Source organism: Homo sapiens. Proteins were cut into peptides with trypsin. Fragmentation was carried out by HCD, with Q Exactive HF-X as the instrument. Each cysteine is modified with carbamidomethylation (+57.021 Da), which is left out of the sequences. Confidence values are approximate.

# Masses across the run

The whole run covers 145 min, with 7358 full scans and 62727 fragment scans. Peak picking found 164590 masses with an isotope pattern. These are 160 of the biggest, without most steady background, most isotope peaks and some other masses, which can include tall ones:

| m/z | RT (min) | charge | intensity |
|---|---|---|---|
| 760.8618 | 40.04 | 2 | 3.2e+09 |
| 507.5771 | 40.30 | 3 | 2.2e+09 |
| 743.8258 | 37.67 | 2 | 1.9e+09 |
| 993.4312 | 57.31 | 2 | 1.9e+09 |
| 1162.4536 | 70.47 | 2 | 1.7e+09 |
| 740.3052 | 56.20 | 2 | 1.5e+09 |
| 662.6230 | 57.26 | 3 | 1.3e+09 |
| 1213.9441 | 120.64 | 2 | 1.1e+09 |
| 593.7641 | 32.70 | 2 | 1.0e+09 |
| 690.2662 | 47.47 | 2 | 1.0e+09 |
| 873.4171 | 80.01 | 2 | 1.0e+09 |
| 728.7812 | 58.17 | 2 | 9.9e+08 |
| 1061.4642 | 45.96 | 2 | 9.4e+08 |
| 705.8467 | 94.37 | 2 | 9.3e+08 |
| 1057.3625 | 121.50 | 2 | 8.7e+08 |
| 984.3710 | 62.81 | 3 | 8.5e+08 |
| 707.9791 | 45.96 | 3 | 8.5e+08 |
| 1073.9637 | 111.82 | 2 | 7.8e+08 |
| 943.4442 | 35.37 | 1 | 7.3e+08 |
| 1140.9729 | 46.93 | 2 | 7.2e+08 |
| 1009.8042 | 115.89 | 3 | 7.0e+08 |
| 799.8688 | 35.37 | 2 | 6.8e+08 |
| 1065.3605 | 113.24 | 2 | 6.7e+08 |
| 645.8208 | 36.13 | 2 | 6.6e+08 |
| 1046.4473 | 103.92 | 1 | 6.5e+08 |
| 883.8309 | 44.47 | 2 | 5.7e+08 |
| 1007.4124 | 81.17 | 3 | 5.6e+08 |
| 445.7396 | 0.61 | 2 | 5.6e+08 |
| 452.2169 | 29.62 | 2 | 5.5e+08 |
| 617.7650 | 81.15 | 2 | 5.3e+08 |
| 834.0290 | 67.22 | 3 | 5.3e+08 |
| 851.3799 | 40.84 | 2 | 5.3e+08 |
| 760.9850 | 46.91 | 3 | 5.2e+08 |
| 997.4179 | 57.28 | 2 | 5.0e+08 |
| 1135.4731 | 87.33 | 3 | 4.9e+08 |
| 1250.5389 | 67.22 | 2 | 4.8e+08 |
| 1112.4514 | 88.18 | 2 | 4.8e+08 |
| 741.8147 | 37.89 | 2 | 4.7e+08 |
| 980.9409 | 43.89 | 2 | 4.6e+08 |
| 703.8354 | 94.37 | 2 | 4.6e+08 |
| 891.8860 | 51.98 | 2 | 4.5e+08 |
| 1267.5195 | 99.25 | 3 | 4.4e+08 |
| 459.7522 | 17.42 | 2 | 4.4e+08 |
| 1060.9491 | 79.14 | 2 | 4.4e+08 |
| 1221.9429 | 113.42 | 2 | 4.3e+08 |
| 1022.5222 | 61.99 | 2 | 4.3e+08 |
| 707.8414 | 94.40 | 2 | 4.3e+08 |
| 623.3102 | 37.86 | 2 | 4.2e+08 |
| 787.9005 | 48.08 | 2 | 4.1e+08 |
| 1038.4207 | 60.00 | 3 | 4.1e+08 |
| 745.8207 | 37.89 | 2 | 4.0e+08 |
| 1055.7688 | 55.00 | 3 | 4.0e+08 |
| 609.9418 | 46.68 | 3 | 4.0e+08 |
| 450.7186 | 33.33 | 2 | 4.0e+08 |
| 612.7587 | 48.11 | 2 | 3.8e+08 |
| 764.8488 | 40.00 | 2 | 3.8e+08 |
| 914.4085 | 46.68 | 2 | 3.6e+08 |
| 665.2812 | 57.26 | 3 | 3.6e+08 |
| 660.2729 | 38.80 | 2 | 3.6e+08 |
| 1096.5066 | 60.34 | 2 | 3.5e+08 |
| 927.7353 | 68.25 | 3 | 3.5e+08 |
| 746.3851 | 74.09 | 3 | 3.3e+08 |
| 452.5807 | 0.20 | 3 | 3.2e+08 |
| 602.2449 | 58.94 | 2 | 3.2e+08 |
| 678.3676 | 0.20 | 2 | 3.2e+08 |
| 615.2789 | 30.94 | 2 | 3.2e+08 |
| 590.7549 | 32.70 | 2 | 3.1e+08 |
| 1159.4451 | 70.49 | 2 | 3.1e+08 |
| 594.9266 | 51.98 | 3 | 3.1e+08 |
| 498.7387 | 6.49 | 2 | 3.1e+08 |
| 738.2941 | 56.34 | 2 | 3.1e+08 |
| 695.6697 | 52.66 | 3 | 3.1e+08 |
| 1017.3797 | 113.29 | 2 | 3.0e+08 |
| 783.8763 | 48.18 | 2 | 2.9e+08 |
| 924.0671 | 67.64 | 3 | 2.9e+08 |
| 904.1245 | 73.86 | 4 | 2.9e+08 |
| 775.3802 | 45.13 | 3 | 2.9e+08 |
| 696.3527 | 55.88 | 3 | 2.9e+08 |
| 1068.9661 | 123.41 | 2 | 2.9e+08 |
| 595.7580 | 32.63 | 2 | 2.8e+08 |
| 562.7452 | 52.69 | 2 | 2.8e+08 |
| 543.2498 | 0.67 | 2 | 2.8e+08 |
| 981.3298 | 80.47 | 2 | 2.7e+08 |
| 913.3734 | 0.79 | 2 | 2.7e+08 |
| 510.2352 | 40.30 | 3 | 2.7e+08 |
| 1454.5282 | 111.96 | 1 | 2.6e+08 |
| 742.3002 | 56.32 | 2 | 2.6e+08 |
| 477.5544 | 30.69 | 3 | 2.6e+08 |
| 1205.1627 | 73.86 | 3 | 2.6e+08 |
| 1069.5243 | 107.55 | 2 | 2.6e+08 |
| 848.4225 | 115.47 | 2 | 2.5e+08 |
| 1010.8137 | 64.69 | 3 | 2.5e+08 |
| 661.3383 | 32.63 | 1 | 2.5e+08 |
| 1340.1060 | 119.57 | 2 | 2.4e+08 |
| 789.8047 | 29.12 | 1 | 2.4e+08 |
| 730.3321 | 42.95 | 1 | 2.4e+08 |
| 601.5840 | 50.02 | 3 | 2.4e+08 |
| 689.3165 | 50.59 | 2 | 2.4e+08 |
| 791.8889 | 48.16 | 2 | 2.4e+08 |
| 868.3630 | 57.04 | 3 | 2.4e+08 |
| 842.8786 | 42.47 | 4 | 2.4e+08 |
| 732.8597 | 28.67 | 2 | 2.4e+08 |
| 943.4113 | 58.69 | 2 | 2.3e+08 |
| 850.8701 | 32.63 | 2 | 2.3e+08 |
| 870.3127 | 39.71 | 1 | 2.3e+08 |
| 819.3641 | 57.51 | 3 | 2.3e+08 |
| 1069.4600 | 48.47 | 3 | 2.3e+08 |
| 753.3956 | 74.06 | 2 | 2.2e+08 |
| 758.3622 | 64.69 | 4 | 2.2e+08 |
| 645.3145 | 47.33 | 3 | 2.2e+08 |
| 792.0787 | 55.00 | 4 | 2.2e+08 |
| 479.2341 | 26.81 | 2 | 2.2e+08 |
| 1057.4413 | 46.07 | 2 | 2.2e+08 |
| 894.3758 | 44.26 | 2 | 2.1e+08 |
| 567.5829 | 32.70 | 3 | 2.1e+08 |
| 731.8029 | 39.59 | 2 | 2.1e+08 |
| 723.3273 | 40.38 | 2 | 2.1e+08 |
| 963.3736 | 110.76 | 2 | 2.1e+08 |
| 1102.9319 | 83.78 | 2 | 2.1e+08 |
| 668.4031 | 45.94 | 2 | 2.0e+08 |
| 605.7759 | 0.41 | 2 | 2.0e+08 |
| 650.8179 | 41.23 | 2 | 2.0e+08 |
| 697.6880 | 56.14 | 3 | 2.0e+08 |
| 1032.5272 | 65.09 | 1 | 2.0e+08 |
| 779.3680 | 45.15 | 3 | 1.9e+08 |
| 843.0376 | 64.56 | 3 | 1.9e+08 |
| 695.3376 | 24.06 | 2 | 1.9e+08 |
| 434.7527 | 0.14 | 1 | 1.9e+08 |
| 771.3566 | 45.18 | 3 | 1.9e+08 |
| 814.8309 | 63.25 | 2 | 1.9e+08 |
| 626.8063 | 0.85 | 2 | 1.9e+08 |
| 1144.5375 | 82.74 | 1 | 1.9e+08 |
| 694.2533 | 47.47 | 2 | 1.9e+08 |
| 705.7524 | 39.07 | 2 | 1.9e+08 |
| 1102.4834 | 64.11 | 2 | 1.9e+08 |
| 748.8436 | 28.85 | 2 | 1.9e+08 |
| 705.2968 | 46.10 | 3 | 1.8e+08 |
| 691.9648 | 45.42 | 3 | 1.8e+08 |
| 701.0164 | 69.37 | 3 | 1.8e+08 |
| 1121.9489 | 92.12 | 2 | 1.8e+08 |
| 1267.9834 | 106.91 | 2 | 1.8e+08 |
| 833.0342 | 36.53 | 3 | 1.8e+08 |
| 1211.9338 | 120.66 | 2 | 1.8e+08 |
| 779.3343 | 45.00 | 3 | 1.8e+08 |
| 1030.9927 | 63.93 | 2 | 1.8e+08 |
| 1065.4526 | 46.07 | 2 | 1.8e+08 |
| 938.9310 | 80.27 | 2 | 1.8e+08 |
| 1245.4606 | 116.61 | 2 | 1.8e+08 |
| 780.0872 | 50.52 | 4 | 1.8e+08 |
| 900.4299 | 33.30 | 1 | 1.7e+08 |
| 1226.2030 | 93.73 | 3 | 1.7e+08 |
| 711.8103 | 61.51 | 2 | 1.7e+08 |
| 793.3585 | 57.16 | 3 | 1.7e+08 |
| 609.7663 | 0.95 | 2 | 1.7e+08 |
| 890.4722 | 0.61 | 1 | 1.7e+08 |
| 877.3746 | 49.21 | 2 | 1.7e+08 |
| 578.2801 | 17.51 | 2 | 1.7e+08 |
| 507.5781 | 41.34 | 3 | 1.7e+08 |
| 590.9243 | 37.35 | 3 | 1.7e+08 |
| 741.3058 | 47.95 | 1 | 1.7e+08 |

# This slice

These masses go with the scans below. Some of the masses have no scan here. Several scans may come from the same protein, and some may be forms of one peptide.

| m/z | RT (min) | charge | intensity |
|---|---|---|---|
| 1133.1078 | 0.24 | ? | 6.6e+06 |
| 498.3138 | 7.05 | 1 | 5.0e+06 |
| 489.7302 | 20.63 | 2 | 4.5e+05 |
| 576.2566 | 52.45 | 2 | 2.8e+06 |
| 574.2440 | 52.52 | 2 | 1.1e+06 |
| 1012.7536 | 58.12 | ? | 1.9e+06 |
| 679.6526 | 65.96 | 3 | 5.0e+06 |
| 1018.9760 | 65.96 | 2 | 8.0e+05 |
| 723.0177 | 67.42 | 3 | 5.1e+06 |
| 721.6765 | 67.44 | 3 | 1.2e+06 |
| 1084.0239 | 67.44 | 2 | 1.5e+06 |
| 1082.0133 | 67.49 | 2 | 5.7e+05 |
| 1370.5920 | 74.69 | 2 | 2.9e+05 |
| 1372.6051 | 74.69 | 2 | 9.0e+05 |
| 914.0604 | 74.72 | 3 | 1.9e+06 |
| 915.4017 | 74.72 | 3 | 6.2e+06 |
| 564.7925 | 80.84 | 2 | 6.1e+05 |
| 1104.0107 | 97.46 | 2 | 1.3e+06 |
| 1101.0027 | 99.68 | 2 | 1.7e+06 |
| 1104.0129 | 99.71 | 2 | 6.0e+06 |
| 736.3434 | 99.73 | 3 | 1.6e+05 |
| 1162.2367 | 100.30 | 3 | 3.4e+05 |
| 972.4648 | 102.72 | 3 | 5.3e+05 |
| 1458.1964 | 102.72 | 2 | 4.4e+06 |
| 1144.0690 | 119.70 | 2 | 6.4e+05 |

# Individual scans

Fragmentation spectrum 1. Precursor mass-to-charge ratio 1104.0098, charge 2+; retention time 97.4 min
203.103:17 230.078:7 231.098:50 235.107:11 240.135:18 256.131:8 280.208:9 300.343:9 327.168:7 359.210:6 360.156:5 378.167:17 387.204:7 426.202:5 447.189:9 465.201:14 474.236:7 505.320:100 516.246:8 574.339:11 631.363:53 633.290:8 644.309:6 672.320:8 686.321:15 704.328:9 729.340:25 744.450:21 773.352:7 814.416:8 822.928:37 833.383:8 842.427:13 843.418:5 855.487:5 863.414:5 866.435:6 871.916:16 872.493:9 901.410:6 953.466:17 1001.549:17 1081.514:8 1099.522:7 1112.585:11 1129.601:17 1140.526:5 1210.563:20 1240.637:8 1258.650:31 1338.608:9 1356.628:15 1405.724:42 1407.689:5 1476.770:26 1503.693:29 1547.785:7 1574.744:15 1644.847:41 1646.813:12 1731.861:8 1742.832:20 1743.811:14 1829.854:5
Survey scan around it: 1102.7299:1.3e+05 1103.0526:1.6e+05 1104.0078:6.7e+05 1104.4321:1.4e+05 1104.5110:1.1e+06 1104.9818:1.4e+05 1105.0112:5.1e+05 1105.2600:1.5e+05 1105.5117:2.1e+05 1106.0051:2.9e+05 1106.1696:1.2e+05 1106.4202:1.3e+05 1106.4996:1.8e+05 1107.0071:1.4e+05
Annotation: {"280.21": "y_2", "505.32": "y_4", "672.32": "y_5", "729.34": "y_6", "842.43": "y_7", "1099.52": "y_9", "1356.63": "y_11", "1503.69": "y_12", "1574.74": "y_13", "1742.83": "y_15", "871.92": "y_15 2+", "1829.85": "y_16", "231.10": "b_2", "378.17": "b_3", "465.20": "b_4", "633.29": "b_6", "704.33": "b_7", "574.34": "y_5-H3PO4", "631.36": "y_6-H3PO4", "744.45": "y_7-H3PO4", "953.47": "y_8-NH3", "1001.55": "y_9-H3PO4", "1081.51": "y_9-H2O", "1129.60": "y_10-H3PO4", "1210.56": "y_10-NH3", "1258.65": "y_11-H3PO4", "1338.61": "y_11-H2O", "1405.72": "y_12-H3PO4", "1476.77": "y_13-H3PO4", "1547.79": "y_14-H3PO4", "1644.85": "y_15-H3PO4", "822.93": "y_15-H3PO4 2+", "360.16": "b_3-H2O", "447.19": "b_4-H2O", "686.32": "b_7-H2O", "833.38": "b_8-H2O", "203.10": "a_2", "235.11": "internal-FS", "240.14": "internal-PAA", "256.13": "internal-SPA", "327.17": "internal-SPAA", "387.20": "internal-PAAF", "516.25": "internal-PAAFE", "644.31": "internal-PAAFEQ"}
Best hit: TEFSPAAFEQEQLGS[+79.9663]PQVR[+6.0201]
Confidence in the match: high, 99%
Alternative assignments: -
Protein: Mastermind-like protein 1 (MAML1, Q92585)

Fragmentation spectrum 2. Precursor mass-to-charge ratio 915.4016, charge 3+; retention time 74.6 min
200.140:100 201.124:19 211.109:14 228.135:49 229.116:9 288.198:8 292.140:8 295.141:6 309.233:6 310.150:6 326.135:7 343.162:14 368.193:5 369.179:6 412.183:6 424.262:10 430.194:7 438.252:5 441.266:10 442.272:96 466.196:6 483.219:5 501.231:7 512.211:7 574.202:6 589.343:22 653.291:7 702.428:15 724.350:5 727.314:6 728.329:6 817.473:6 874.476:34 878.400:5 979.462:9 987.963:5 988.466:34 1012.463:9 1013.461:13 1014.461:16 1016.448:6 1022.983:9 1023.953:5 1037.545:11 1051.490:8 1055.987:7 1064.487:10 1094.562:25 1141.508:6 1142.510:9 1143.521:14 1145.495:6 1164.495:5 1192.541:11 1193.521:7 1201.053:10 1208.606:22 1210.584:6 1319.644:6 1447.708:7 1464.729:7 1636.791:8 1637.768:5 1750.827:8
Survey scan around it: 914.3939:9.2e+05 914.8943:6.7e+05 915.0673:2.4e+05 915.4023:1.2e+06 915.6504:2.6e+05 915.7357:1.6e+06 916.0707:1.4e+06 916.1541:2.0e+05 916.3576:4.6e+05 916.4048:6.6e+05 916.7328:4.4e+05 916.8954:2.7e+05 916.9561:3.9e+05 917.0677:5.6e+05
Annotation: {"288.20": "y_2", "442.27": "y_4", "589.34": "y_5", "702.43": "y_6", "874.48": "y_8", "1037.55": "y_9", "1094.56": "y_10", "1208.61": "y_11", "1464.73": "y_13", "1636.79": "y_15", "1750.83": "y_16", "988.47": "y_18 2+", "228.14": "b_2", "343.16": "b_3", "430.19": "b_4", "501.23": "b_5", "424.26": "y_4-H2O", "1319.64": "y_12-NH3", "1447.71": "y_13-NH3", "724.35": "y_13-NH3 2+", "979.46": "y_18-H2O 2+", "1022.98": "y_19-H3PO4 2+", "211.11": "b_2-NH3", "326.14": "b_3-NH3", "412.18": "b_4-H2O", "483.22": "b_5-H2O", "200.14": "a_2", "292.14": "internal-PGH", "512.21": "internal-PQNGD"}
Best hit: NLDSATS[+79.9663]PQNGDQQNGYGDLFPGHK[+4.0251]
Confidence in the match: high, 98%
Alternative assignments: -
Protein: Mastermind-like protein 1 (MAML1, Q92585)

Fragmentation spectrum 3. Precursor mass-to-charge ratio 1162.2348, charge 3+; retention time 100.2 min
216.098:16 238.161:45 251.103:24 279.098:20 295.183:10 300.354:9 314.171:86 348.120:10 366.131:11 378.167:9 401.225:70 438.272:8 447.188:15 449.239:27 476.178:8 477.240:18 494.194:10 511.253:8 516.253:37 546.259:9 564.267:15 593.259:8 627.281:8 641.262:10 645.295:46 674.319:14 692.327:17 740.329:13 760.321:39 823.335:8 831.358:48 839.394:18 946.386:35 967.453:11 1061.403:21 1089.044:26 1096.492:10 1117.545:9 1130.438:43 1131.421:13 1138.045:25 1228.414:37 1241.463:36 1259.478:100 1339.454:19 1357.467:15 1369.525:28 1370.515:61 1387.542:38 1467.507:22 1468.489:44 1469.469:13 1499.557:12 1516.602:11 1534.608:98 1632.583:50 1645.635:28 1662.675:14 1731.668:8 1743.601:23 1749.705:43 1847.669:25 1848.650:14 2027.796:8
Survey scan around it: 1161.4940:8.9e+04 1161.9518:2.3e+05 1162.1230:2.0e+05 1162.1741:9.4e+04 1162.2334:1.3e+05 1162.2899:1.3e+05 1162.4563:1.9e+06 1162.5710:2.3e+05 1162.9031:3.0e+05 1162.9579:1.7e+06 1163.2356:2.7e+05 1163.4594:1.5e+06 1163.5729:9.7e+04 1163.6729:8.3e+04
Annotation: {"1117.55": "y_12", "1138.05": "y_23 2+", "1089.04": "y_23-H3PO4 2+"}
Best hit: EAPLGVAISSN[+0.9840]GLPPAS[+79.9663]PLGQSDKPSGADALQSSGK
Confidence in the match: low, 60%
Alternative assignments: -
Protein: Mastermind-like protein 1 (MAML1, Q92585), if the peptide is right

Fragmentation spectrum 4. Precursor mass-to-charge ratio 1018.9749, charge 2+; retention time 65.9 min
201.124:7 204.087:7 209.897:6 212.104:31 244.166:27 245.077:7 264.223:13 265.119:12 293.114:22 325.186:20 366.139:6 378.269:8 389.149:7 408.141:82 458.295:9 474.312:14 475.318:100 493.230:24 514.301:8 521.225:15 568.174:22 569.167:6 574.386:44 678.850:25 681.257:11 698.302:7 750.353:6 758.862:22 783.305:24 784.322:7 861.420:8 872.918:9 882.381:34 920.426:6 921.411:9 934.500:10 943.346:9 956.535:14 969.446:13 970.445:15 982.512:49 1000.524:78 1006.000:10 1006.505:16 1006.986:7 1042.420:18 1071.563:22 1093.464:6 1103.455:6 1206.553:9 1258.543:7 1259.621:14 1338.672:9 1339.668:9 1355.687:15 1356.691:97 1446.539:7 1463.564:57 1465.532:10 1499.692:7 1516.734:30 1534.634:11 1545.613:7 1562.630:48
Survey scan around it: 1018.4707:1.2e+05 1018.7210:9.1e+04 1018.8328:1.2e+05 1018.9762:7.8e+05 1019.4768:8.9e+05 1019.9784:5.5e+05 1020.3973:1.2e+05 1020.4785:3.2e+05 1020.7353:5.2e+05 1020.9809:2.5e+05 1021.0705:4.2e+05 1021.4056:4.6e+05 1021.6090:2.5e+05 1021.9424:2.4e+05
Annotation: {"264.22": "y_2", "378.27": "y_3", "475.32": "y_4", "574.39": "y_5", "934.50": "y_8", "1071.56": "y_9", "1356.69": "y_12", "678.85": "y_12 2+", "1516.73": "y_13", "758.86": "y_13 2+", "872.92": "y_15 2+", "293.11": "b_2", "408.14": "b_3", "521.23": "b_4", "681.26": "b_5", "1103.46": "b_9", "1463.56": "b_12", "1562.63": "b_13", "458.30": "y_4-NH3", "1338.67": "y_12-H2O", "1339.67": "y_12-NH3", "1499.69": "y_13-NH3", "750.35": "y_13-NH3 2+", "1446.54": "b_12-NH3", "1545.61": "b_13-NH3", "265.12": "a_2", "493.23": "a_4", "1534.63": "a_13", "212.10": "internal-PN", "245.08": "internal-ED", "325.19": "internal-PNI", "389.15": "internal-DIC"}
Best hit: YEDICPSTHNMDVPNIK[+4.0251]
Confidence in the match: high, 99%
Alternative assignments: -
Protein: Eukaryotic translation initiation factor 5A-1 (EIF5A, P63241) (or a close relative)

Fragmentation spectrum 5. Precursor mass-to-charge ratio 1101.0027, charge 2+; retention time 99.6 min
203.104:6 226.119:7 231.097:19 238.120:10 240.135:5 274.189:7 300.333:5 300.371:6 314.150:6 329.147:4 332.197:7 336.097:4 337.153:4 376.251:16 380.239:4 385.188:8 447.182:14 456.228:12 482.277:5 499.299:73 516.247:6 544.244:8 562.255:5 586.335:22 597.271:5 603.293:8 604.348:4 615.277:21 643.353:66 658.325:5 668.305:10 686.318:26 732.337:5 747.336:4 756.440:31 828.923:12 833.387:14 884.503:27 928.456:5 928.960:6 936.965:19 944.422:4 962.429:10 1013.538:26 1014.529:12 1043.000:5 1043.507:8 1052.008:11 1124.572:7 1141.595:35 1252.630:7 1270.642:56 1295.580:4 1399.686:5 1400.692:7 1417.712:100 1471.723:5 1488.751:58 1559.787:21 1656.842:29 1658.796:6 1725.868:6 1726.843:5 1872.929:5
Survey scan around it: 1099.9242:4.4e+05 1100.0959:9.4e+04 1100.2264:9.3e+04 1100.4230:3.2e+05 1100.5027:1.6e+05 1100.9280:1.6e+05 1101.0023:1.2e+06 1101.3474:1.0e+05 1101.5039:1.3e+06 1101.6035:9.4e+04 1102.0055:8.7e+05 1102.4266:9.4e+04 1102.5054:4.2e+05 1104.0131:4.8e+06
Relative to scan 1, this peptide measures about 6.01 Da lighter. The peaks in common include that scan's b_2. Moved by the same mass: that scan's y_2 to 274.19, y_4 to 499.30.
Annotation: {"274.19": "y_2", "499.30": "y_4", "586.34": "y_5", "643.35": "y_6", "756.44": "y_7", "884.50": "y_8", "1013.54": "y_9", "1141.60": "y_10", "1270.64": "y_11", "1417.71": "y_12", "1488.75": "y_13", "1559.79": "y_14", "1656.84": "y_15", "828.92": "y_15 2+", "231.10": "b_2", "482.28": "y_4-NH3", "1124.57": "y_10-NH3", "1252.63": "y_11-H2O", "1400.69": "y_12-NH3", "1471.72": "y_13-NH3", "1725.87": "y_16-H3PO4", "1872.93": "y_17-H3PO4", "936.97": "y_17-H3PO4 2+", "544.24": "b_5-H3PO4", "615.28": "b_6-H3PO4", "686.32": "b_7-H3PO4", "833.39": "b_8-H3PO4", "962.43": "b_9-H3PO4", "203.10": "a_2", "1052.01": "p-H3PO4 2+", "226.12": "internal-PQ", "240.14": "internal-PAA", "336.10": "internal-S[+79.9663]PA", "516.25": "internal-PAAFE"}
Best hit: TEFS[+79.9663]PAAFEQEQLGSPQVR
Confidence in the match: high, 99%
Alternative assignments: -
Protein: Mastermind-like protein 1 (MAML1, Q92585)

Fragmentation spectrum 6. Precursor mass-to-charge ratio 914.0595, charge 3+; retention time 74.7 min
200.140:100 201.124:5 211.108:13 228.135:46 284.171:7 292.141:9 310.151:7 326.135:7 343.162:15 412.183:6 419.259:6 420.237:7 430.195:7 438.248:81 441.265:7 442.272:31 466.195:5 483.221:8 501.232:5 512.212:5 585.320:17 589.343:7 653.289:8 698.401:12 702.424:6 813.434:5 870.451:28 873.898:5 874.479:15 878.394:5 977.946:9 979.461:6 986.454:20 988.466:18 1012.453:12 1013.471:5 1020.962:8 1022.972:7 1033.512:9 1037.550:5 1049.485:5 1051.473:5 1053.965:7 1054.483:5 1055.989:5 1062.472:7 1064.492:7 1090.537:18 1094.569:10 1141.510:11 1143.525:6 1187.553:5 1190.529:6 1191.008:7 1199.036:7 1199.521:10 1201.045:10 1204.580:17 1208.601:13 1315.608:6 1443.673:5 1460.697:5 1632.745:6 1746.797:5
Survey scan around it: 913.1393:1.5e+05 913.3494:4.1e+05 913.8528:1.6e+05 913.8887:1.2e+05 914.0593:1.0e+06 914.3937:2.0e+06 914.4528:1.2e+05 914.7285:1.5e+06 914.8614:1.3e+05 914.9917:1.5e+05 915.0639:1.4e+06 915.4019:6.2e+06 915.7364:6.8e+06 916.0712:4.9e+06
Against scan 2, the neutral mass is about 4.03 Da lighter. Recurring here: scan 2's b_2, b_3, b_4 and b_5. Shifted by that mass: scan 2's y_2 to 284.17, y_4 to 438.25, y_5 to 585.32, y_6 to 698.40, y_8 to 870.45.
Annotation: {"284.17": "y_2", "438.25": "y_4", "585.32": "y_5", "698.40": "y_6", "813.43": "y_7", "870.45": "y_8", "1033.51": "y_9", "1090.54": "y_10", "1204.58": "y_11", "1460.70": "y_13", "1632.75": "y_15", "1746.80": "y_16", "873.90": "y_16 2+", "986.45": "y_18 2+", "1199.52": "y_22 2+", "228.14": "b_2", "343.16": "b_3", "430.20": "b_4", "501.23": "b_5", "420.24": "y_4-H2O", "1187.55": "y_11-NH3", "1315.61": "y_12-NH3", "1443.67": "y_13-NH3", "977.95": "y_18-NH3 2+", "1020.96": "y_19-H3PO4 2+", "1191.01": "y_22-NH3 2+", "211.11": "b_2-NH3", "326.14": "b_3-NH3", "412.18": "b_4-H2O", "483.22": "b_5-H2O", "200.14": "a_2", "292.14": "internal-PGH", "512.21": "internal-PQNGD"}
Best hit: NLDSATS[+79.9663]PQNGDQQNGYGDLFPGHK
Confidence in the match: high, 98%
Alternative assignments: -
Protein: Mastermind-like protein 1 (MAML1, Q92585)

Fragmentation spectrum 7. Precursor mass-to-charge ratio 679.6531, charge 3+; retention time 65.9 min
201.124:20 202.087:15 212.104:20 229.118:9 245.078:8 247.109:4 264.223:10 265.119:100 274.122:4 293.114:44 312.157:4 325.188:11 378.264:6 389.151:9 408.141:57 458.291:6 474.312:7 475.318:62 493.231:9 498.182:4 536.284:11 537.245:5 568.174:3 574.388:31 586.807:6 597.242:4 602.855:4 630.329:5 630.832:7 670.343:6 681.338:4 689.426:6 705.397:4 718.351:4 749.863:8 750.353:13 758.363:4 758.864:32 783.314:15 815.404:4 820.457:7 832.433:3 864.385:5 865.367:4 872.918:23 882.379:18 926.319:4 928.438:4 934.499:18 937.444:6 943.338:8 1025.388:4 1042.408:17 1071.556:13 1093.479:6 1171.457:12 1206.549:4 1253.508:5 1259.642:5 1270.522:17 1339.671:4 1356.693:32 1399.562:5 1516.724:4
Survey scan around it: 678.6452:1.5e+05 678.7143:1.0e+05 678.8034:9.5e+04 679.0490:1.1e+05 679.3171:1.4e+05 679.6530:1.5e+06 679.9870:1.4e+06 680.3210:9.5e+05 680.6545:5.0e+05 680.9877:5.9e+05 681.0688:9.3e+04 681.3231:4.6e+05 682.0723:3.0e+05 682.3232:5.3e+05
The same neutral mass as scan 4, at another charge and at about the same time. Recurring here: that scan's y_4, y_5, y_8, y_9, y_12, y_13, y_13 2+ and y_15 2+.
Annotation: {"264.22": "y_2", "378.26": "y_3", "475.32": "y_4", "574.39": "y_5", "820.46": "y_7", "934.50": "y_8", "1071.56": "y_9", "536.28": "y_9 2+", "586.81": "y_10 2+", "1259.64": "y_11", "630.33": "y_11 2+", "1356.69": "y_12", "1516.72": "y_13", "758.86": "y_13 2+", "815.40": "y_14 2+", "872.92": "y_15 2+", "937.44": "y_16 2+", "293.11": "b_2", "408.14": "b_3", "458.29": "y_4-NH3", "1339.67": "y_12-NH3", "670.34": "y_12-NH3 2+", "749.86": "y_13-H2O 2+", "750.35": "y_13-NH3 2+", "928.44": "y_16-H2O 2+", "265.12": "a_2", "201.12": "internal-DI-CO", "212.10": "internal-PN", "229.12": "internal-DI", "245.08": "internal-ED", "274.12": "internal-IC", "312.16": "internal-DVP", "325.19": "internal-PNI", "389.15": "internal-DIC", "498.18": "internal-HNMD", "537.25": "internal-PSTHN", "630.83": "y_11 2+ iso1"}
Best hit: YEDICPSTHNMDVPNIK[+4.0251]
Confidence in the match: high, 99%
Alternative assignments: -
Protein: Eukaryotic translation initiation factor 5A-1 (EIF5A, P63241) (or a close relative)

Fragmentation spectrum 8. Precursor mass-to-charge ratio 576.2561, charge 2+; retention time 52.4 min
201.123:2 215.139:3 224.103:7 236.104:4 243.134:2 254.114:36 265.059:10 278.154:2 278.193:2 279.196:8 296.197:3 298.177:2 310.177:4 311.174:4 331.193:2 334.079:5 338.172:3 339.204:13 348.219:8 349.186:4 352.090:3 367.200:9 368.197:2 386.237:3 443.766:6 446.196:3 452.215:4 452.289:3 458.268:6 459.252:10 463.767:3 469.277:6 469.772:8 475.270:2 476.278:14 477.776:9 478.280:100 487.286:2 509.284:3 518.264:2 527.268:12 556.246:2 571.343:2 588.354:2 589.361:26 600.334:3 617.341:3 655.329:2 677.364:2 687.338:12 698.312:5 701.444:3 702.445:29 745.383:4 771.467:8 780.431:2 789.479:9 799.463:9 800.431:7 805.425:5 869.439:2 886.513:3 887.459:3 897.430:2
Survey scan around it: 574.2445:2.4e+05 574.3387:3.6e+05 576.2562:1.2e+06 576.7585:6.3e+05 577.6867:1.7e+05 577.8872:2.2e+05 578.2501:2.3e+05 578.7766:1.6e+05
Annotation: {"279.20": "y_3", "446.20": "y_4", "687.34": "y_6", "800.43": "y_7", "887.46": "y_8", "265.06": "b_2", "352.09": "b_3", "348.22": "y_4-H3PO4", "476.28": "y_5-H3PO4", "556.25": "y_5-H2O", "589.36": "y_6-H3PO4", "702.45": "y_7-H3PO4", "789.48": "y_8-H3PO4", "869.44": "y_8-H2O", "443.77": "y_9-H3PO4 2+", "254.11": "b_3-H3PO4", "334.08": "b_3-H2O", "367.20": "b_4-H3PO4", "527.27": "p-H3PO4 2+", "201.12": "internal-SL", "298.18": "internal-PSL"}
Best hit: S[+79.9663]PSLLQS[+79.9663]GAK[+4.0251]
Confidence in the match: high, 99%
Alternative assignments: -
Protein: Myb-binding protein 1A (MYBBP1A, Q9BQG0)

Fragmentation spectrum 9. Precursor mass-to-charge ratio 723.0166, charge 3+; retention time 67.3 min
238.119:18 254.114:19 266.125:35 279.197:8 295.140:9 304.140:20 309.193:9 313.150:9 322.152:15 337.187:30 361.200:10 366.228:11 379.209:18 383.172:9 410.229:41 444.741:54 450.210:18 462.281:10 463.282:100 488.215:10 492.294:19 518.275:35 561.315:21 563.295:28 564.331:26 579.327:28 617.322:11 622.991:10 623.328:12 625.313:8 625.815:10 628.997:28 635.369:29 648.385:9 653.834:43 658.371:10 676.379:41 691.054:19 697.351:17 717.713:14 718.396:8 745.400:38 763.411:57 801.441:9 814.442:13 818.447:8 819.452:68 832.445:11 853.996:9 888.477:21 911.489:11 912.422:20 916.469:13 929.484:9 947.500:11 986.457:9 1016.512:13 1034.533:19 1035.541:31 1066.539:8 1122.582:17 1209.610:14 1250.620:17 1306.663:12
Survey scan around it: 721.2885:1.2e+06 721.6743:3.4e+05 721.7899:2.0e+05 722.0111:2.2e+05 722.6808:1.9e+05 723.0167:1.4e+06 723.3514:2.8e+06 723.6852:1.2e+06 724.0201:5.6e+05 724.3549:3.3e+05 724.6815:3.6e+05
Annotation: {"279.20": "y_2", "366.23": "y_3", "463.28": "y_4", "564.33": "y_5", "635.37": "y_6", "819.45": "y_8", "410.23": "y_8 2+", "986.46": "y_9", "322.15": "b_3", "450.21": "b_4", "563.30": "b_5", "676.38": "b_6", "763.41": "b_7", "947.50": "b_9", "1034.53": "b_10", "801.44": "y_8-H2O", "888.48": "y_9-H3PO4", "444.74": "y_9-H3PO4 2+", "1035.54": "y_10-H3PO4", "518.28": "y_10-H3PO4 2+", "1122.58": "y_11-H3PO4", "1209.61": "y_12-H3PO4", "1306.66": "y_13-H3PO4", "653.83": "y_13-H3PO4 2+", "697.35": "y_14-H3PO4 2+", "304.14": "b_3-H2O", "658.37": "b_6-H2O", "745.40": "b_7-H2O", "929.48": "b_9-H2O", "1016.51": "b_10-H2O", "1250.62": "b_12-H3PO4", "625.82": "b_12-H3PO4 2+", "648.39": "a_6", "266.13": "internal-HQ", "295.14": "internal-PSQ-H2O", "313.15": "internal-PSQ", "379.21": "internal-HQL", "492.29": "internal-HQLL"}
Best hit: SPHQLLSPSSFS[+79.9663]PSATPSQK[+4.0251]
Confidence in the match: high, 99%
Alternative assignments: -
Protein: DNA polymerase alpha subunit B (POLA2, Q14181)

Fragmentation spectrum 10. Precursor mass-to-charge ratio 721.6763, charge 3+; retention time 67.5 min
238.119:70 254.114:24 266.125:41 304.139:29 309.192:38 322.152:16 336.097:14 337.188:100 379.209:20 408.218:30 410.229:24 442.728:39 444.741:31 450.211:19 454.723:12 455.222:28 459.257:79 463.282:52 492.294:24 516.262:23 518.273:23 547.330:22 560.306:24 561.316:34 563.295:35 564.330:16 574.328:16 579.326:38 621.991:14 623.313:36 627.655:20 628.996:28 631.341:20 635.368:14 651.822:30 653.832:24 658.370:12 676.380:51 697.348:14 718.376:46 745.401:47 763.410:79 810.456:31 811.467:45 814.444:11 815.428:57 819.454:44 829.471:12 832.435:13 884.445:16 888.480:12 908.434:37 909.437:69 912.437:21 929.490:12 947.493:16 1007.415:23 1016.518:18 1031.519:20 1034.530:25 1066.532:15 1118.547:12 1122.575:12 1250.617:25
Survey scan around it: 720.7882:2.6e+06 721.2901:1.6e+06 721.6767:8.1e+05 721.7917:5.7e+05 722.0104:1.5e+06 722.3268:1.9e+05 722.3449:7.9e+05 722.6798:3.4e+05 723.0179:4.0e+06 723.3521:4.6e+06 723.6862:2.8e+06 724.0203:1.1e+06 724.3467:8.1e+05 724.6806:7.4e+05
Relative to scan 9, this peptide measures about 4.02 Da lighter. The peaks in common include that scan's b_3, b_4, b_5, b_6, b_7, b_9 and b_10. Moved by the same mass, divided by the ion's charge: that scan's y_4 to 459.26, y_5 to 560.31, y_6 to 631.34, y_8 to 815.43, y_8 2+ to 408.22.
Annotation: {"459.26": "y_4", "560.31": "y_5", "631.34": "y_6", "718.38": "y_7", "815.43": "y_8", "408.22": "y_8 2+", "322.15": "b_3", "450.21": "b_4", "563.30": "b_5", "676.38": "b_6", "763.41": "b_7", "947.49": "b_9", "1034.53": "b_10", "884.45": "y_9-H3PO4", "442.73": "y_9-H3PO4 2+", "1031.52": "y_10-H3PO4", "516.26": "y_10-H3PO4 2+", "1118.55": "y_11-H3PO4", "651.82": "y_13-H3PO4 2+", "912.44": "y_17-H2O 2+", "304.14": "b_3-H2O", "658.37": "b_6-H2O", "745.40": "b_7-H2O", "929.49": "b_9-H2O", "1016.52": "b_10-H2O", "1250.62": "b_12-H3PO4", "266.13": "internal-HQ", "379.21": "internal-HQL", "492.29": "internal-HQLL"}
Best hit: SPHQLLSPSSFS[+79.9663]PSATPSQK
Confidence in the match: high, 99%
Alternative assignments: -
Protein: DNA polymerase alpha subunit B (POLA2, Q14181)

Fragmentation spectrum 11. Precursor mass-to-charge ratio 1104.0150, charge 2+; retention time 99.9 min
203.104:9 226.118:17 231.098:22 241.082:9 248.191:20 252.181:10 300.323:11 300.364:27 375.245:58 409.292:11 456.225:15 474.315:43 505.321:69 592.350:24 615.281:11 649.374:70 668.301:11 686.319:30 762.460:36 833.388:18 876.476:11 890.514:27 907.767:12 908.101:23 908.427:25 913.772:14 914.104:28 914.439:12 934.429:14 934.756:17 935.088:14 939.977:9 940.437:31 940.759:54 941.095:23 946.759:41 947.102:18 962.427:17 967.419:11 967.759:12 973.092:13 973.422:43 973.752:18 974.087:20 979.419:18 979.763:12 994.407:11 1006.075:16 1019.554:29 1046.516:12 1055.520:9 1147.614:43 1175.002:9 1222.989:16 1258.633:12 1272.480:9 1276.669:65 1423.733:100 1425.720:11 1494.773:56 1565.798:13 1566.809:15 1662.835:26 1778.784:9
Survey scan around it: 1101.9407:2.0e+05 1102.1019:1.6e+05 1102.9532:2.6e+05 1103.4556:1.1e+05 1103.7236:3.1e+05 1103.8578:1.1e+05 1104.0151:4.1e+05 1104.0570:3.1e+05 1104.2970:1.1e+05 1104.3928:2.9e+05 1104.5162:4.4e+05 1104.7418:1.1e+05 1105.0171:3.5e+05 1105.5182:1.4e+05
Relative to scan 5, this peptide measures about 6.02 Da heavier. Recurring here: scan 5's b_2. Shifted by that mass: scan 5's y_4 to 505.32, y_5 to 592.35, y_6 to 649.37, y_7 to 762.46, y_8 to 890.51.
Annotation: {"505.32": "y_4", "592.35": "y_5", "649.37": "y_6", "762.46": "y_7", "890.51": "y_8", "1019.55": "y_9", "1147.61": "y_10", "1276.67": "y_11", "1423.73": "y_12", "1494.77": "y_13", "1565.80": "y_14", "1662.84": "y_15", "231.10": "b_2", "1258.63": "y_11-H2O", "939.98": "y_17-H3PO4 2+", "615.28": "b_6-H3PO4", "686.32": "b_7-H3PO4", "833.39": "b_8-H3PO4", "962.43": "b_9-H3PO4", "203.10": "a_2", "226.12": "internal-PQ", "1566.81": "y_14 iso1"}
Best hit: TEFS[+79.9663]PAAFEQEQLGSPQVR[+6.0201]
Confidence in the match: high, 99%
Alternative assignments: -
Protein: Mastermind-like protein 1 (MAML1, Q92585)

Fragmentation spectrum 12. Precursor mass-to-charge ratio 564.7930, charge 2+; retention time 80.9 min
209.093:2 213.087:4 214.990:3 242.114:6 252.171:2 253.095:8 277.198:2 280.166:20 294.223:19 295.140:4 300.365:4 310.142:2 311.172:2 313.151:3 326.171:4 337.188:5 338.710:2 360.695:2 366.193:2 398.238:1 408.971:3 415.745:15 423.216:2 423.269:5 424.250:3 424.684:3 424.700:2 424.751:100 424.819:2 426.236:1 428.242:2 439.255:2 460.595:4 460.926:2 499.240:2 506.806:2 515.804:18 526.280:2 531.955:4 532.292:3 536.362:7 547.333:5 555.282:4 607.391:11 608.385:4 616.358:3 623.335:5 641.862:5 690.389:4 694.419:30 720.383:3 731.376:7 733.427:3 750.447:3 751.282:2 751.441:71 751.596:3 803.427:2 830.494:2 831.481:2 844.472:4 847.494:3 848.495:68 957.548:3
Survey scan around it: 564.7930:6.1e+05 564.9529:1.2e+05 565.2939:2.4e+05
Annotation: {"294.22": "y_2", "423.27": "y_3", "607.39": "y_5", "694.42": "y_6", "751.44": "y_7", "848.50": "y_8", "424.75": "y_8 2+", "277.20": "y_2-NH3", "338.71": "y_6-H2O 2+", "733.43": "y_7-H2O", "415.75": "y_8-H2O 2+", "280.17": "b_3-H3PO4", "337.19": "b_4-H3PO4", "253.10": "a_2", "515.80": "p-H3PO4 2+", "242.11": "internal-PGS", "313.15": "internal-PGSA", "426.24": "internal-PGSAL", "555.28": "internal-PGSALE"}
Best hit: S[+79.9663]LPGSALELR[+6.0201]
Confidence in the match: high, 99%
Alternative assignments: -
Protein: Liprin-alpha-3 (PPFIA3, O75145)

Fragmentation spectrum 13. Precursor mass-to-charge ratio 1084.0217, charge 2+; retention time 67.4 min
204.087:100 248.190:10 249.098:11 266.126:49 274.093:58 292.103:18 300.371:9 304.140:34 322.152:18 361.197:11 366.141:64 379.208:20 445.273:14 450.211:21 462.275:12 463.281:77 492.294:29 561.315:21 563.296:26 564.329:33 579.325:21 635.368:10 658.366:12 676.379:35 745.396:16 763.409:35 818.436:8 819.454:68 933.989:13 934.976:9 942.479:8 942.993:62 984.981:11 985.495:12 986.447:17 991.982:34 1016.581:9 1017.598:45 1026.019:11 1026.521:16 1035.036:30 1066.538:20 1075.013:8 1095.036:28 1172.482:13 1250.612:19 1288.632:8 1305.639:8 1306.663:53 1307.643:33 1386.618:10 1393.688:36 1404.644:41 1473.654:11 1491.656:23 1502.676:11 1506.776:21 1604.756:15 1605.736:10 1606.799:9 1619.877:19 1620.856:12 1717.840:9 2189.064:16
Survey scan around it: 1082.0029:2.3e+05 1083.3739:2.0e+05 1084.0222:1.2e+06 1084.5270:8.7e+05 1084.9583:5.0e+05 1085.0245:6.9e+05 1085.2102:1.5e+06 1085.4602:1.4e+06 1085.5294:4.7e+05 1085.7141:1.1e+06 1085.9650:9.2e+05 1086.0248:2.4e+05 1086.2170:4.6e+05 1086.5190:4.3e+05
The same neutral mass as scan 9, in a different charge state and at about the same time. The peaks in common include scan 9's b_5, b_6, b_7, y_4, y_5, y_6, y_8 and y_9.
Annotation: {"463.28": "y_4", "564.33": "y_5", "635.37": "y_6", "819.45": "y_8", "986.45": "y_9", "1404.64": "y_13", "1491.66": "y_14", "1604.76": "y_15", "1717.84": "y_16", "991.98": "y_18 2+", "322.15": "b_3", "450.21": "b_4", "563.30": "b_5", "676.38": "b_6", "763.41": "b_7", "445.27": "y_4-H2O", "1306.66": "y_13-H3PO4", "1386.62": "y_13-H2O", "1393.69": "y_14-H3PO4", "1473.65": "y_14-H2O", "1506.78": "y_15-H3PO4", "1619.88": "y_16-H3PO4", "942.99": "y_18-H3PO4 2+", "304.14": "b_3-H2O", "658.37": "b_6-H2O", "745.40": "b_7-H2O", "1250.61": "b_12-H3PO4", "1606.80": "b_16-H3PO4", "1035.04": "p-H3PO4 2+", "1075.01": "p-H2O 2+", "266.13": "internal-HQ", "379.21": "internal-HQL", "492.29": "internal-HQLL"}
Best hit: SPHQLLSPSSFS[+79.9663]PSATPSQK[+4.0251]
Confidence in the match: fairly high, 90%
Alternative assignments: SPHQLLSPSS[+79.9663]FSPSATPSQK[+4.0251] [very low, 5%]
Protein: DNA polymerase alpha subunit B (POLA2, Q14181)

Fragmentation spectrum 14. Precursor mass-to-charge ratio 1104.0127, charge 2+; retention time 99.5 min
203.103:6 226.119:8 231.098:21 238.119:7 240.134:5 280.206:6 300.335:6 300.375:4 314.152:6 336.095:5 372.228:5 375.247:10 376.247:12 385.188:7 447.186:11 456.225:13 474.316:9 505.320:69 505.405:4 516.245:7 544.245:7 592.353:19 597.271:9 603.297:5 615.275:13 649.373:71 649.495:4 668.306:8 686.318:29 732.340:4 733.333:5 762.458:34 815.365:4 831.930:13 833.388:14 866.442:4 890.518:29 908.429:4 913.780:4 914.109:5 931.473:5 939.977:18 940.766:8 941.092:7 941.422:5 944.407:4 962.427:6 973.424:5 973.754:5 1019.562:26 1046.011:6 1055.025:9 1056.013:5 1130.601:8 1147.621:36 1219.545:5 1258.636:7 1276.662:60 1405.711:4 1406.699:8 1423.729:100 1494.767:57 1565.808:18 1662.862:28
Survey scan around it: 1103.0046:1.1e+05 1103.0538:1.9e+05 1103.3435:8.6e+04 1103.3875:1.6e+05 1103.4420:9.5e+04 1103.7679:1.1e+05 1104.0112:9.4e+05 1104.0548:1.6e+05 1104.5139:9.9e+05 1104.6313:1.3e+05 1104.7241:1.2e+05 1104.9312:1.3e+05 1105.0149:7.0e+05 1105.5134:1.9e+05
Same precursor as scan 11 and at about the same time. The peaks in common include that scan's y_8, y_9, y_10, y_11, y_12, y_13, y_14 and y_15.
Annotation: {"280.21": "y_2", "505.32": "y_4", "592.35": "y_5", "649.37": "y_6", "762.46": "y_7", "890.52": "y_8", "1019.56": "y_9", "1147.62": "y_10", "1276.66": "y_11", "1423.73": "y_12", "1494.77": "y_13", "1565.81": "y_14", "1662.86": "y_15", "831.93": "y_15 2+", "231.10": "b_2", "1130.60": "y_10-NH3", "1405.71": "y_12-H2O", "1406.70": "y_12-NH3", "866.44": "y_16-H3PO4 2+", "939.98": "y_17-H3PO4 2+", "447.19": "b_4-H3PO4", "544.25": "b_5-H3PO4", "615.28": "b_6-H3PO4", "686.32": "b_7-H3PO4", "833.39": "b_8-H3PO4", "962.43": "b_9-H3PO4", "203.10": "a_2", "1055.03": "p-H3PO4 2+", "226.12": "internal-PQ", "240.13": "internal-PAA", "336.10": "internal-S[+79.9663]PA", "516.25": "internal-PAAFE"}
Best hit: TEFS[+79.9663]PAAFEQEQLGSPQVR[+6.0201]
Confidence in the match: high, 99%
Alternative assignments: -
Protein: Mastermind-like protein 1 (MAML1, Q92585)

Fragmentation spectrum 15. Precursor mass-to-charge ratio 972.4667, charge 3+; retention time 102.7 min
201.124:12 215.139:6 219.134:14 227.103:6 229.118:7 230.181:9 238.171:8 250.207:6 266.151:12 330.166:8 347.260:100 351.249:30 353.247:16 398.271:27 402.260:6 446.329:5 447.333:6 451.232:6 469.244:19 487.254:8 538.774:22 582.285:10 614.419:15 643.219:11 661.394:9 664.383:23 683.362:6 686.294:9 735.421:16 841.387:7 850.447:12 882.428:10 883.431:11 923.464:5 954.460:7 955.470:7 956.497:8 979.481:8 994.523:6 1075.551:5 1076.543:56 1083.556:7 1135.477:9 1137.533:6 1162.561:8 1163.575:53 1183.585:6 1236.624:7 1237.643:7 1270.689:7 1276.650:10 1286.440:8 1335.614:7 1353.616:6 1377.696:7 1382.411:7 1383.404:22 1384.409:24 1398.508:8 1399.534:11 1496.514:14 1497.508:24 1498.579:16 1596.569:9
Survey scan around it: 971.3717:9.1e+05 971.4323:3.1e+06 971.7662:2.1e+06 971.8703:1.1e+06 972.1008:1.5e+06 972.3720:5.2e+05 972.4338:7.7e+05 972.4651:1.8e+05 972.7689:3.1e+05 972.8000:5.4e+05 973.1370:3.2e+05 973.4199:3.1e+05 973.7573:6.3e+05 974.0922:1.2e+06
Annotation: {"238.17": "y_2", "351.25": "y_3", "664.38": "y_6", "735.42": "y_7", "850.45": "y_8", "979.48": "y_9", "1076.54": "y_10", "538.77": "y_10 2+", "1163.58": "y_11", "582.29": "y_11 2+", "1276.65": "y_12", "1377.70": "y_13", "201.12": "b_2", "487.25": "b_6", "683.36": "b_8", "469.24": "b_6-H2O", "994.52": "b_11-H3PO4", "330.17": "internal-ESI"}
Best hit: SLGTGAPVIES[+79.9663]PYGETISPEDAPESISK[+4.0251]
Confidence in the match: fairly high, 90%
Alternative assignments: SLGTGAPVIESPY[+79.9663]GETISPEDAPESISK[+4.0251] [very low, 5%]
Protein: Cleavage stimulation factor subunit 2 (CSTF2, P33240)

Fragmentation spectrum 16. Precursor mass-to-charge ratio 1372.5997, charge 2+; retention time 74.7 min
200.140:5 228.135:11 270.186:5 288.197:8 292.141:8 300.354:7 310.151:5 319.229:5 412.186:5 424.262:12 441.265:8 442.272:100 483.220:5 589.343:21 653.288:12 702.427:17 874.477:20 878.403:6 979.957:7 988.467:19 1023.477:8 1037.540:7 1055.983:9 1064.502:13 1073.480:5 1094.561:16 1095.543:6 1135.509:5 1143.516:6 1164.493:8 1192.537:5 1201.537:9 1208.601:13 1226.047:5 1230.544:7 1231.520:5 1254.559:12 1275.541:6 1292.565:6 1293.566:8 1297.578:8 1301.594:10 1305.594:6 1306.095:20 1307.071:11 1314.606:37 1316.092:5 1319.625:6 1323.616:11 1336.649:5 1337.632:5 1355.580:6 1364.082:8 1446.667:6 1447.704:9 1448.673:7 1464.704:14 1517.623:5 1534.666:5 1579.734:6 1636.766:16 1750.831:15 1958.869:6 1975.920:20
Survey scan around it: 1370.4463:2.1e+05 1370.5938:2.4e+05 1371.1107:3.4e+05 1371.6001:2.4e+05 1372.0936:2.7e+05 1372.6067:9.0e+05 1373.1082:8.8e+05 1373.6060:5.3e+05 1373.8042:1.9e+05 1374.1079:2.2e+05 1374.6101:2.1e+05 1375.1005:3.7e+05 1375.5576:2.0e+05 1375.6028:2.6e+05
The same neutral mass as scan 2, in a different charge state and at about the same time. Shared peaks include scan 2's y_8, y_9, y_10, y_11, y_13, y_15, y_16 and y_18 2+.
Annotation: {"288.20": "y_2", "442.27": "y_4", "589.34": "y_5", "702.43": "y_6", "874.48": "y_8", "1037.54": "y_9", "1094.56": "y_10", "1208.60": "y_11", "1336.65": "y_12", "1464.70": "y_13", "1579.73": "y_14", "1636.77": "y_15", "1750.83": "y_16", "1975.92": "y_18", "988.47": "y_18 2+", "1201.54": "y_22 2+", "228.14": "b_2", "270.19": "y_2-H2O", "424.26": "y_4-H2O", "1319.63": "y_12-NH3", "1447.70": "y_13-NH3", "979.96": "y_18-NH3 2+", "1192.54": "y_22-H2O 2+", "1307.07": "y_24-NH3 2+", "412.19": "b_4-H2O", "483.22": "b_5-H2O", "200.14": "a_2", "1323.62": "p-H3PO4 2+", "1364.08": "p-NH3 2+", "292.14": "internal-PGH"}
Best hit: NLDSATS[+79.9663]PQNGDQQNGYGDLFPGHK[+4.0251]
Confidence in the match: low, 60%
Alternative assignments: NLDS[+79.9663]ATSPQNGDQQNGYGDLFPGHK[+4.0251] [very low, 30%]
Protein: Mastermind-like protein 1 (MAML1, Q92585)

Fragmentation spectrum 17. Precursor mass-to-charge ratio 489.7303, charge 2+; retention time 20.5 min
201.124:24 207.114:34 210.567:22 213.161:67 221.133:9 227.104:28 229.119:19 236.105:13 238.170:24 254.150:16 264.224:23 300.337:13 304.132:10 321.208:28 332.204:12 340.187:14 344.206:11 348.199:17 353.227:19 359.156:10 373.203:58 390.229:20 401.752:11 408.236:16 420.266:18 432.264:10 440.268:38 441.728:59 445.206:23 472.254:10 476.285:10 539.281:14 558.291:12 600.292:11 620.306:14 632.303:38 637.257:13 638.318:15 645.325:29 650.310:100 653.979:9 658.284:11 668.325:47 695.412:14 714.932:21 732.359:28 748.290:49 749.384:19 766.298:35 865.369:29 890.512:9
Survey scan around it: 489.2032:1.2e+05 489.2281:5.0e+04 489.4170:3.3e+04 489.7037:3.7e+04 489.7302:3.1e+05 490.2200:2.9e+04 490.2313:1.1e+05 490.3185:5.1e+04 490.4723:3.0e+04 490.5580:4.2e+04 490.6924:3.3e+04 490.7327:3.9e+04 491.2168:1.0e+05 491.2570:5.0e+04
Annotation: {"238.17": "y_2", "637.26": "y_5", "766.30": "y_6", "865.37": "y_7", "213.16": "b_2", "321.21": "y_3-H3PO4", "408.24": "y_4-H3PO4", "539.28": "y_5-H3PO4", "668.33": "y_6-H3PO4", "748.29": "y_6-H2O"}
Best hit: IVEMST[+79.9663]SK[+4.0251]
Confidence in the match: medium, 65%
Alternative assignments: IVEMS[+79.9663]TSK[+4.0251] [very low, 20%]; IVEMSTS[+79.9663]K[+4.0251] [very low, 15%]
Protein: Eukaryotic translation initiation factor 5A-1 (EIF5A, P63241) (or a close relative)

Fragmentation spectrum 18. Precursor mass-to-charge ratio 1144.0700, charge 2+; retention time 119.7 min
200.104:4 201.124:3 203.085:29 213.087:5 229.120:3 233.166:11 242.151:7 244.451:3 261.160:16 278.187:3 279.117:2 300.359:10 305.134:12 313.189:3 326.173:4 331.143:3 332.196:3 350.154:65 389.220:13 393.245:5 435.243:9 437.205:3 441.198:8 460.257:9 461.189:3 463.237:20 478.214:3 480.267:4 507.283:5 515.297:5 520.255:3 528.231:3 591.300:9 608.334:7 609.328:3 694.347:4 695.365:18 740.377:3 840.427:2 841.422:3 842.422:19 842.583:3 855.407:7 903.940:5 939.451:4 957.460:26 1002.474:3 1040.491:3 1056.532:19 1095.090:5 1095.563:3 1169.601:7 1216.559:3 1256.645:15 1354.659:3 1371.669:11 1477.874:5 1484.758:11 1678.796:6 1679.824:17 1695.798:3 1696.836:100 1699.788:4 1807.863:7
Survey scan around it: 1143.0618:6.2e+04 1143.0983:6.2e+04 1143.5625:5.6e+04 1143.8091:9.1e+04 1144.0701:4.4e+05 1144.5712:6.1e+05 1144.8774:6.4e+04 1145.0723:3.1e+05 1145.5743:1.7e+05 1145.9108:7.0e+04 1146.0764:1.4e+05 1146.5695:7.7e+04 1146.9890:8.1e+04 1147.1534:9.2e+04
Annotation: {"393.25": "y_3", "507.28": "y_4", "608.33": "y_5", "695.37": "y_6", "842.42": "y_7", "957.46": "y_8", "1056.53": "y_9", "1169.60": "y_10", "1256.65": "y_11", "1371.67": "y_12", "1484.76": "y_13", "1696.84": "y_15", "203.09": "b_2", "350.15": "b_3", "463.24": "b_4", "591.30": "b_5", "1679.82": "b_15", "939.45": "y_8-H2O", "1354.66": "y_12-NH3", "1807.86": "y_16-NH3", "903.94": "y_16-H2O 2+", "435.24": "a_4", "201.12": "internal-SL", "213.09": "internal-PD", "229.12": "internal-DL", "233.17": "internal-FL-CO", "242.15": "internal-LQ", "261.16": "internal-FL", "279.12": "internal-MF", "326.17": "internal-PDL", "389.22": "internal-FLQ", "441.20": "internal-PDLD", "528.23": "internal-PDLDS"}
Best hit: AMFLQPDLDSLVDFSTNNQK[+4.0251]
Confidence in the match: high, 99%
Alternative assignments: -
Protein: Myb-binding protein 1A (MYBBP1A, Q9BQG0)

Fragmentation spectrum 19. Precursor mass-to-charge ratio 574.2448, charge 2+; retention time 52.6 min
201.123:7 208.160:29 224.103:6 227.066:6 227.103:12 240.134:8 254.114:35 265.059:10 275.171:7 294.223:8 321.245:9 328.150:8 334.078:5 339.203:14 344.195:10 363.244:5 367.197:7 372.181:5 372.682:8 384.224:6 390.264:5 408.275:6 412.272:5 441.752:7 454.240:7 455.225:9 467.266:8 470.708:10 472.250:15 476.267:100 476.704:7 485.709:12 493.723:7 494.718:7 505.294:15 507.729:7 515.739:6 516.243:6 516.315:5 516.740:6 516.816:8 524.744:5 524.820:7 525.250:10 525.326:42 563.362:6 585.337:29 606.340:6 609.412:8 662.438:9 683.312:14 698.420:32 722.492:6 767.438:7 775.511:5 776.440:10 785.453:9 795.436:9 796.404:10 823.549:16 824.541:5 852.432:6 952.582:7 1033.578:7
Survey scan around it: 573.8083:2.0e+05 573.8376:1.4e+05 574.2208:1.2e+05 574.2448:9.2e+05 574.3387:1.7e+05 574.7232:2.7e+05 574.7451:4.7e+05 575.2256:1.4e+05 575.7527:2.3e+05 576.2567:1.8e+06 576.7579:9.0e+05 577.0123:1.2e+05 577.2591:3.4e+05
Compared with scan 8, the neutral mass is about 4.02 Da lighter. Recurring here: that scan's b_2. Shifted by that mass: scan 8's y_3 to 275.17, y_6 to 683.31, y_7 to 796.40.
Annotation: {"275.17": "y_3", "683.31": "y_6", "796.40": "y_7", "265.06": "b_2", "201.12": "y_2-NH3", "344.20": "y_4-H3PO4", "472.25": "y_5-H3PO4", "585.34": "y_6-H3PO4", "698.42": "y_7-H3PO4", "785.45": "y_8-H3PO4", "441.75": "y_9-H3PO4 2+", "254.11": "b_3-H3PO4", "334.08": "b_3-H2O", "367.20": "b_4-H3PO4", "525.25": "p-H3PO4 2+"}
Best hit: S[+79.9663]PSLLQS[+79.9663]GAK
Confidence in the match: high, 99%
Alternative assignments: -
Protein: Myb-binding protein 1A (MYBBP1A, Q9BQG0)

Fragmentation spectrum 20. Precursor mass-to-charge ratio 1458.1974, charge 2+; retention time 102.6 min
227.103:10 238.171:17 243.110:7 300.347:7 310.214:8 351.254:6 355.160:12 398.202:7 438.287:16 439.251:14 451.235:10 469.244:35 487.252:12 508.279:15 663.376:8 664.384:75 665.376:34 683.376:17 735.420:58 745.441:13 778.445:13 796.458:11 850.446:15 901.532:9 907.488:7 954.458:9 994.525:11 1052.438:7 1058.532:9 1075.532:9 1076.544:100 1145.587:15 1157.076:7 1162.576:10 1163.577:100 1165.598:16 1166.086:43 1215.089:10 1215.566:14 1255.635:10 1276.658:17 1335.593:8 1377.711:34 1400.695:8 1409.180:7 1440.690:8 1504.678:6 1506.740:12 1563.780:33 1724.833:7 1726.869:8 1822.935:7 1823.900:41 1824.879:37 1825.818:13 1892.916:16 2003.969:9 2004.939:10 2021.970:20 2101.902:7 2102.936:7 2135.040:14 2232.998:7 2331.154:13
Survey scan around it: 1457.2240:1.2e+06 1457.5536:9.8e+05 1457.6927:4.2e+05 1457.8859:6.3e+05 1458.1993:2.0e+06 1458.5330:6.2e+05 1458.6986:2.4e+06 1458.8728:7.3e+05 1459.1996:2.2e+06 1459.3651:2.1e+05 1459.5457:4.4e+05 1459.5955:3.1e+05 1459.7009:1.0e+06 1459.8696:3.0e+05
The same neutral mass as scan 15, in a different charge state and at about the same time. The peaks in common include that scan's y_3, y_6, y_7, y_8, y_10, y_11, y_12 and y_13.
Annotation: {"238.17": "y_2", "351.25": "y_3", "438.29": "y_4", "664.38": "y_6", "735.42": "y_7", "850.45": "y_8", "1076.54": "y_10", "1163.58": "y_11", "1276.66": "y_12", "1377.71": "y_13", "1506.74": "y_14", "1563.78": "y_15", "1823.90": "y_17", "2233.00": "y_20", "487.25": "b_6", "683.38": "b_8", "796.46": "b_9", "1058.53": "y_10-H2O", "1892.92": "y_18-H3PO4", "2021.97": "y_19-H3PO4", "2101.90": "y_19-H2O", "2135.04": "y_20-H3PO4", "2331.15": "y_22-H3PO4", "1166.09": "y_22-H3PO4 2+", "398.20": "b_5-H2O", "469.24": "b_6-H2O", "778.45": "b_9-H2O", "907.49": "b_10-H2O", "994.53": "b_11-H3PO4", "1440.69": "b_15-H3PO4", "227.10": "internal-PE", "310.21": "internal-PVI"}
Best hit: SLGTGAPVIES[+79.9663]PYGETISPEDAPESISK[+4.0251]
Confidence in the match: high, 99%
Alternative assignments: -
Protein: Cleavage stimulation factor subunit 2 (CSTF2, P33240)

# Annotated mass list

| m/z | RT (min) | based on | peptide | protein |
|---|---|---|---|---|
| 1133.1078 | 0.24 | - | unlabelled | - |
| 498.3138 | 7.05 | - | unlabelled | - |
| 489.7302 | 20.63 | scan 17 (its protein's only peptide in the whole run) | IVEMST[+79.9663]SK[+4.0251] (site uncertain) | EIF5A (or a close relative) (rests on one peptide) |
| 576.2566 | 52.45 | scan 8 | S[+79.9663]PSLLQS[+79.9663]GAK[+4.0251] | MYBBP1A |
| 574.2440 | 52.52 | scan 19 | S[+79.9663]PSLLQS[+79.9663]GAK | MYBBP1A |
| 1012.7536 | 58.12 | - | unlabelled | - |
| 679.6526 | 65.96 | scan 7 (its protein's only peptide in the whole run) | YEDICPSTHNMDVPNIK[+4.0251] | EIF5A (or a close relative) (rests on one peptide) |
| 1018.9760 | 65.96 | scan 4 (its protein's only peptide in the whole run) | YEDICPSTHNMDVPNIK[+4.0251] | EIF5A (or a close relative) (rests on one peptide) |
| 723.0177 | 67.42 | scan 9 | SPHQLLSPSSFS[+79.9663]PSATPSQK[+4.0251] | POLA2 |
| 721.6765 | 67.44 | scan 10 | SPHQLLSPSSFS[+79.9663]PSATPSQK | POLA2 |
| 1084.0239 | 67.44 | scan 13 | SPHQLLSPSSFS[+79.9663]PSATPSQK[+4.0251] (site uncertain) | POLA2 |
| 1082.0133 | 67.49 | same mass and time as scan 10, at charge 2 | SPHQLLSPSSFS[+79.9663]PSATPSQK | POLA2 |
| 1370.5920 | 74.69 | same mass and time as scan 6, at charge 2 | NLDSATS[+79.9663]PQNGDQQNGYGDLFPGHK | MAML1 |
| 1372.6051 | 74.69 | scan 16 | NLDSATS[+79.9663]PQNGDQQNGYGDLFPGHK[+4.0251] (site uncertain) | MAML1 |
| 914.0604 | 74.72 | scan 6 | NLDSATS[+79.9663]PQNGDQQNGYGDLFPGHK | MAML1 |
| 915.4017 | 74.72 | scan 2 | NLDSATS[+79.9663]PQNGDQQNGYGDLFPGHK[+4.0251] | MAML1 |
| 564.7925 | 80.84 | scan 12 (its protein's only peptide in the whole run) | S[+79.9663]LPGSALELR[+6.0201] | PPFIA3 (rests on one peptide) |
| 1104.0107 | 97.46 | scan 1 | TEFSPAAFEQEQLGS[+79.9663]PQVR[+6.0201] | MAML1 |
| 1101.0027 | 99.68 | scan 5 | TEFS[+79.9663]PAAFEQEQLGSPQVR | MAML1 |
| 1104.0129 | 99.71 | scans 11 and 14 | TEFS[+79.9663]PAAFEQEQLGSPQVR[+6.0201] | MAML1 |
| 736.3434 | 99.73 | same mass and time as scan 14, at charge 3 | TEFS[+79.9663]PAAFEQEQLGSPQVR[+6.0201] | MAML1 |
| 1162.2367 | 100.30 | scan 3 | EAPLGVAISSN[+0.9840]GLPPAS[+79.9663]PLGQSDKPSGADALQSSGK (uncertain) | MAML1, if the peptide is right |
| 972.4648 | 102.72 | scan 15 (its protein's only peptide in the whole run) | SLGTGAPVIES[+79.9663]PYGETISPEDAPESISK[+4.0251] (site uncertain) | CSTF2 (rests on one peptide) |
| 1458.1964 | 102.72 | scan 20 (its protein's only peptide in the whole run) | SLGTGAPVIES[+79.9663]PYGETISPEDAPESISK[+4.0251] | CSTF2 (rests on one peptide) |
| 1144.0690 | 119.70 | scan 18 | AMFLQPDLDSLVDFSTNNQK[+4.0251] | MYBBP1A |

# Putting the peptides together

- Scans 1, 2, 5, 6, 11, 14 and 16: 2 peptides of Mastermind-like protein 1 (MAML1, Q92585). These scans cover residues 114-138 and 300-318 of its 1016 residues. Scan 3 may belong here too.
- Scans 4, 7 and 17: 2 peptides of Eukaryotic translation initiation factor 5A-1 (EIF5A, P63241). These scans cover residues 40-47 and 69-85 of its 154 residues. Each could also come from a close relative.
- Scans 8, 18 and 19: 2 peptides of Myb-binding protein 1A (MYBBP1A, Q9BQG0). These scans cover residues 412-431 and 1308-1317 of its 1328 residues.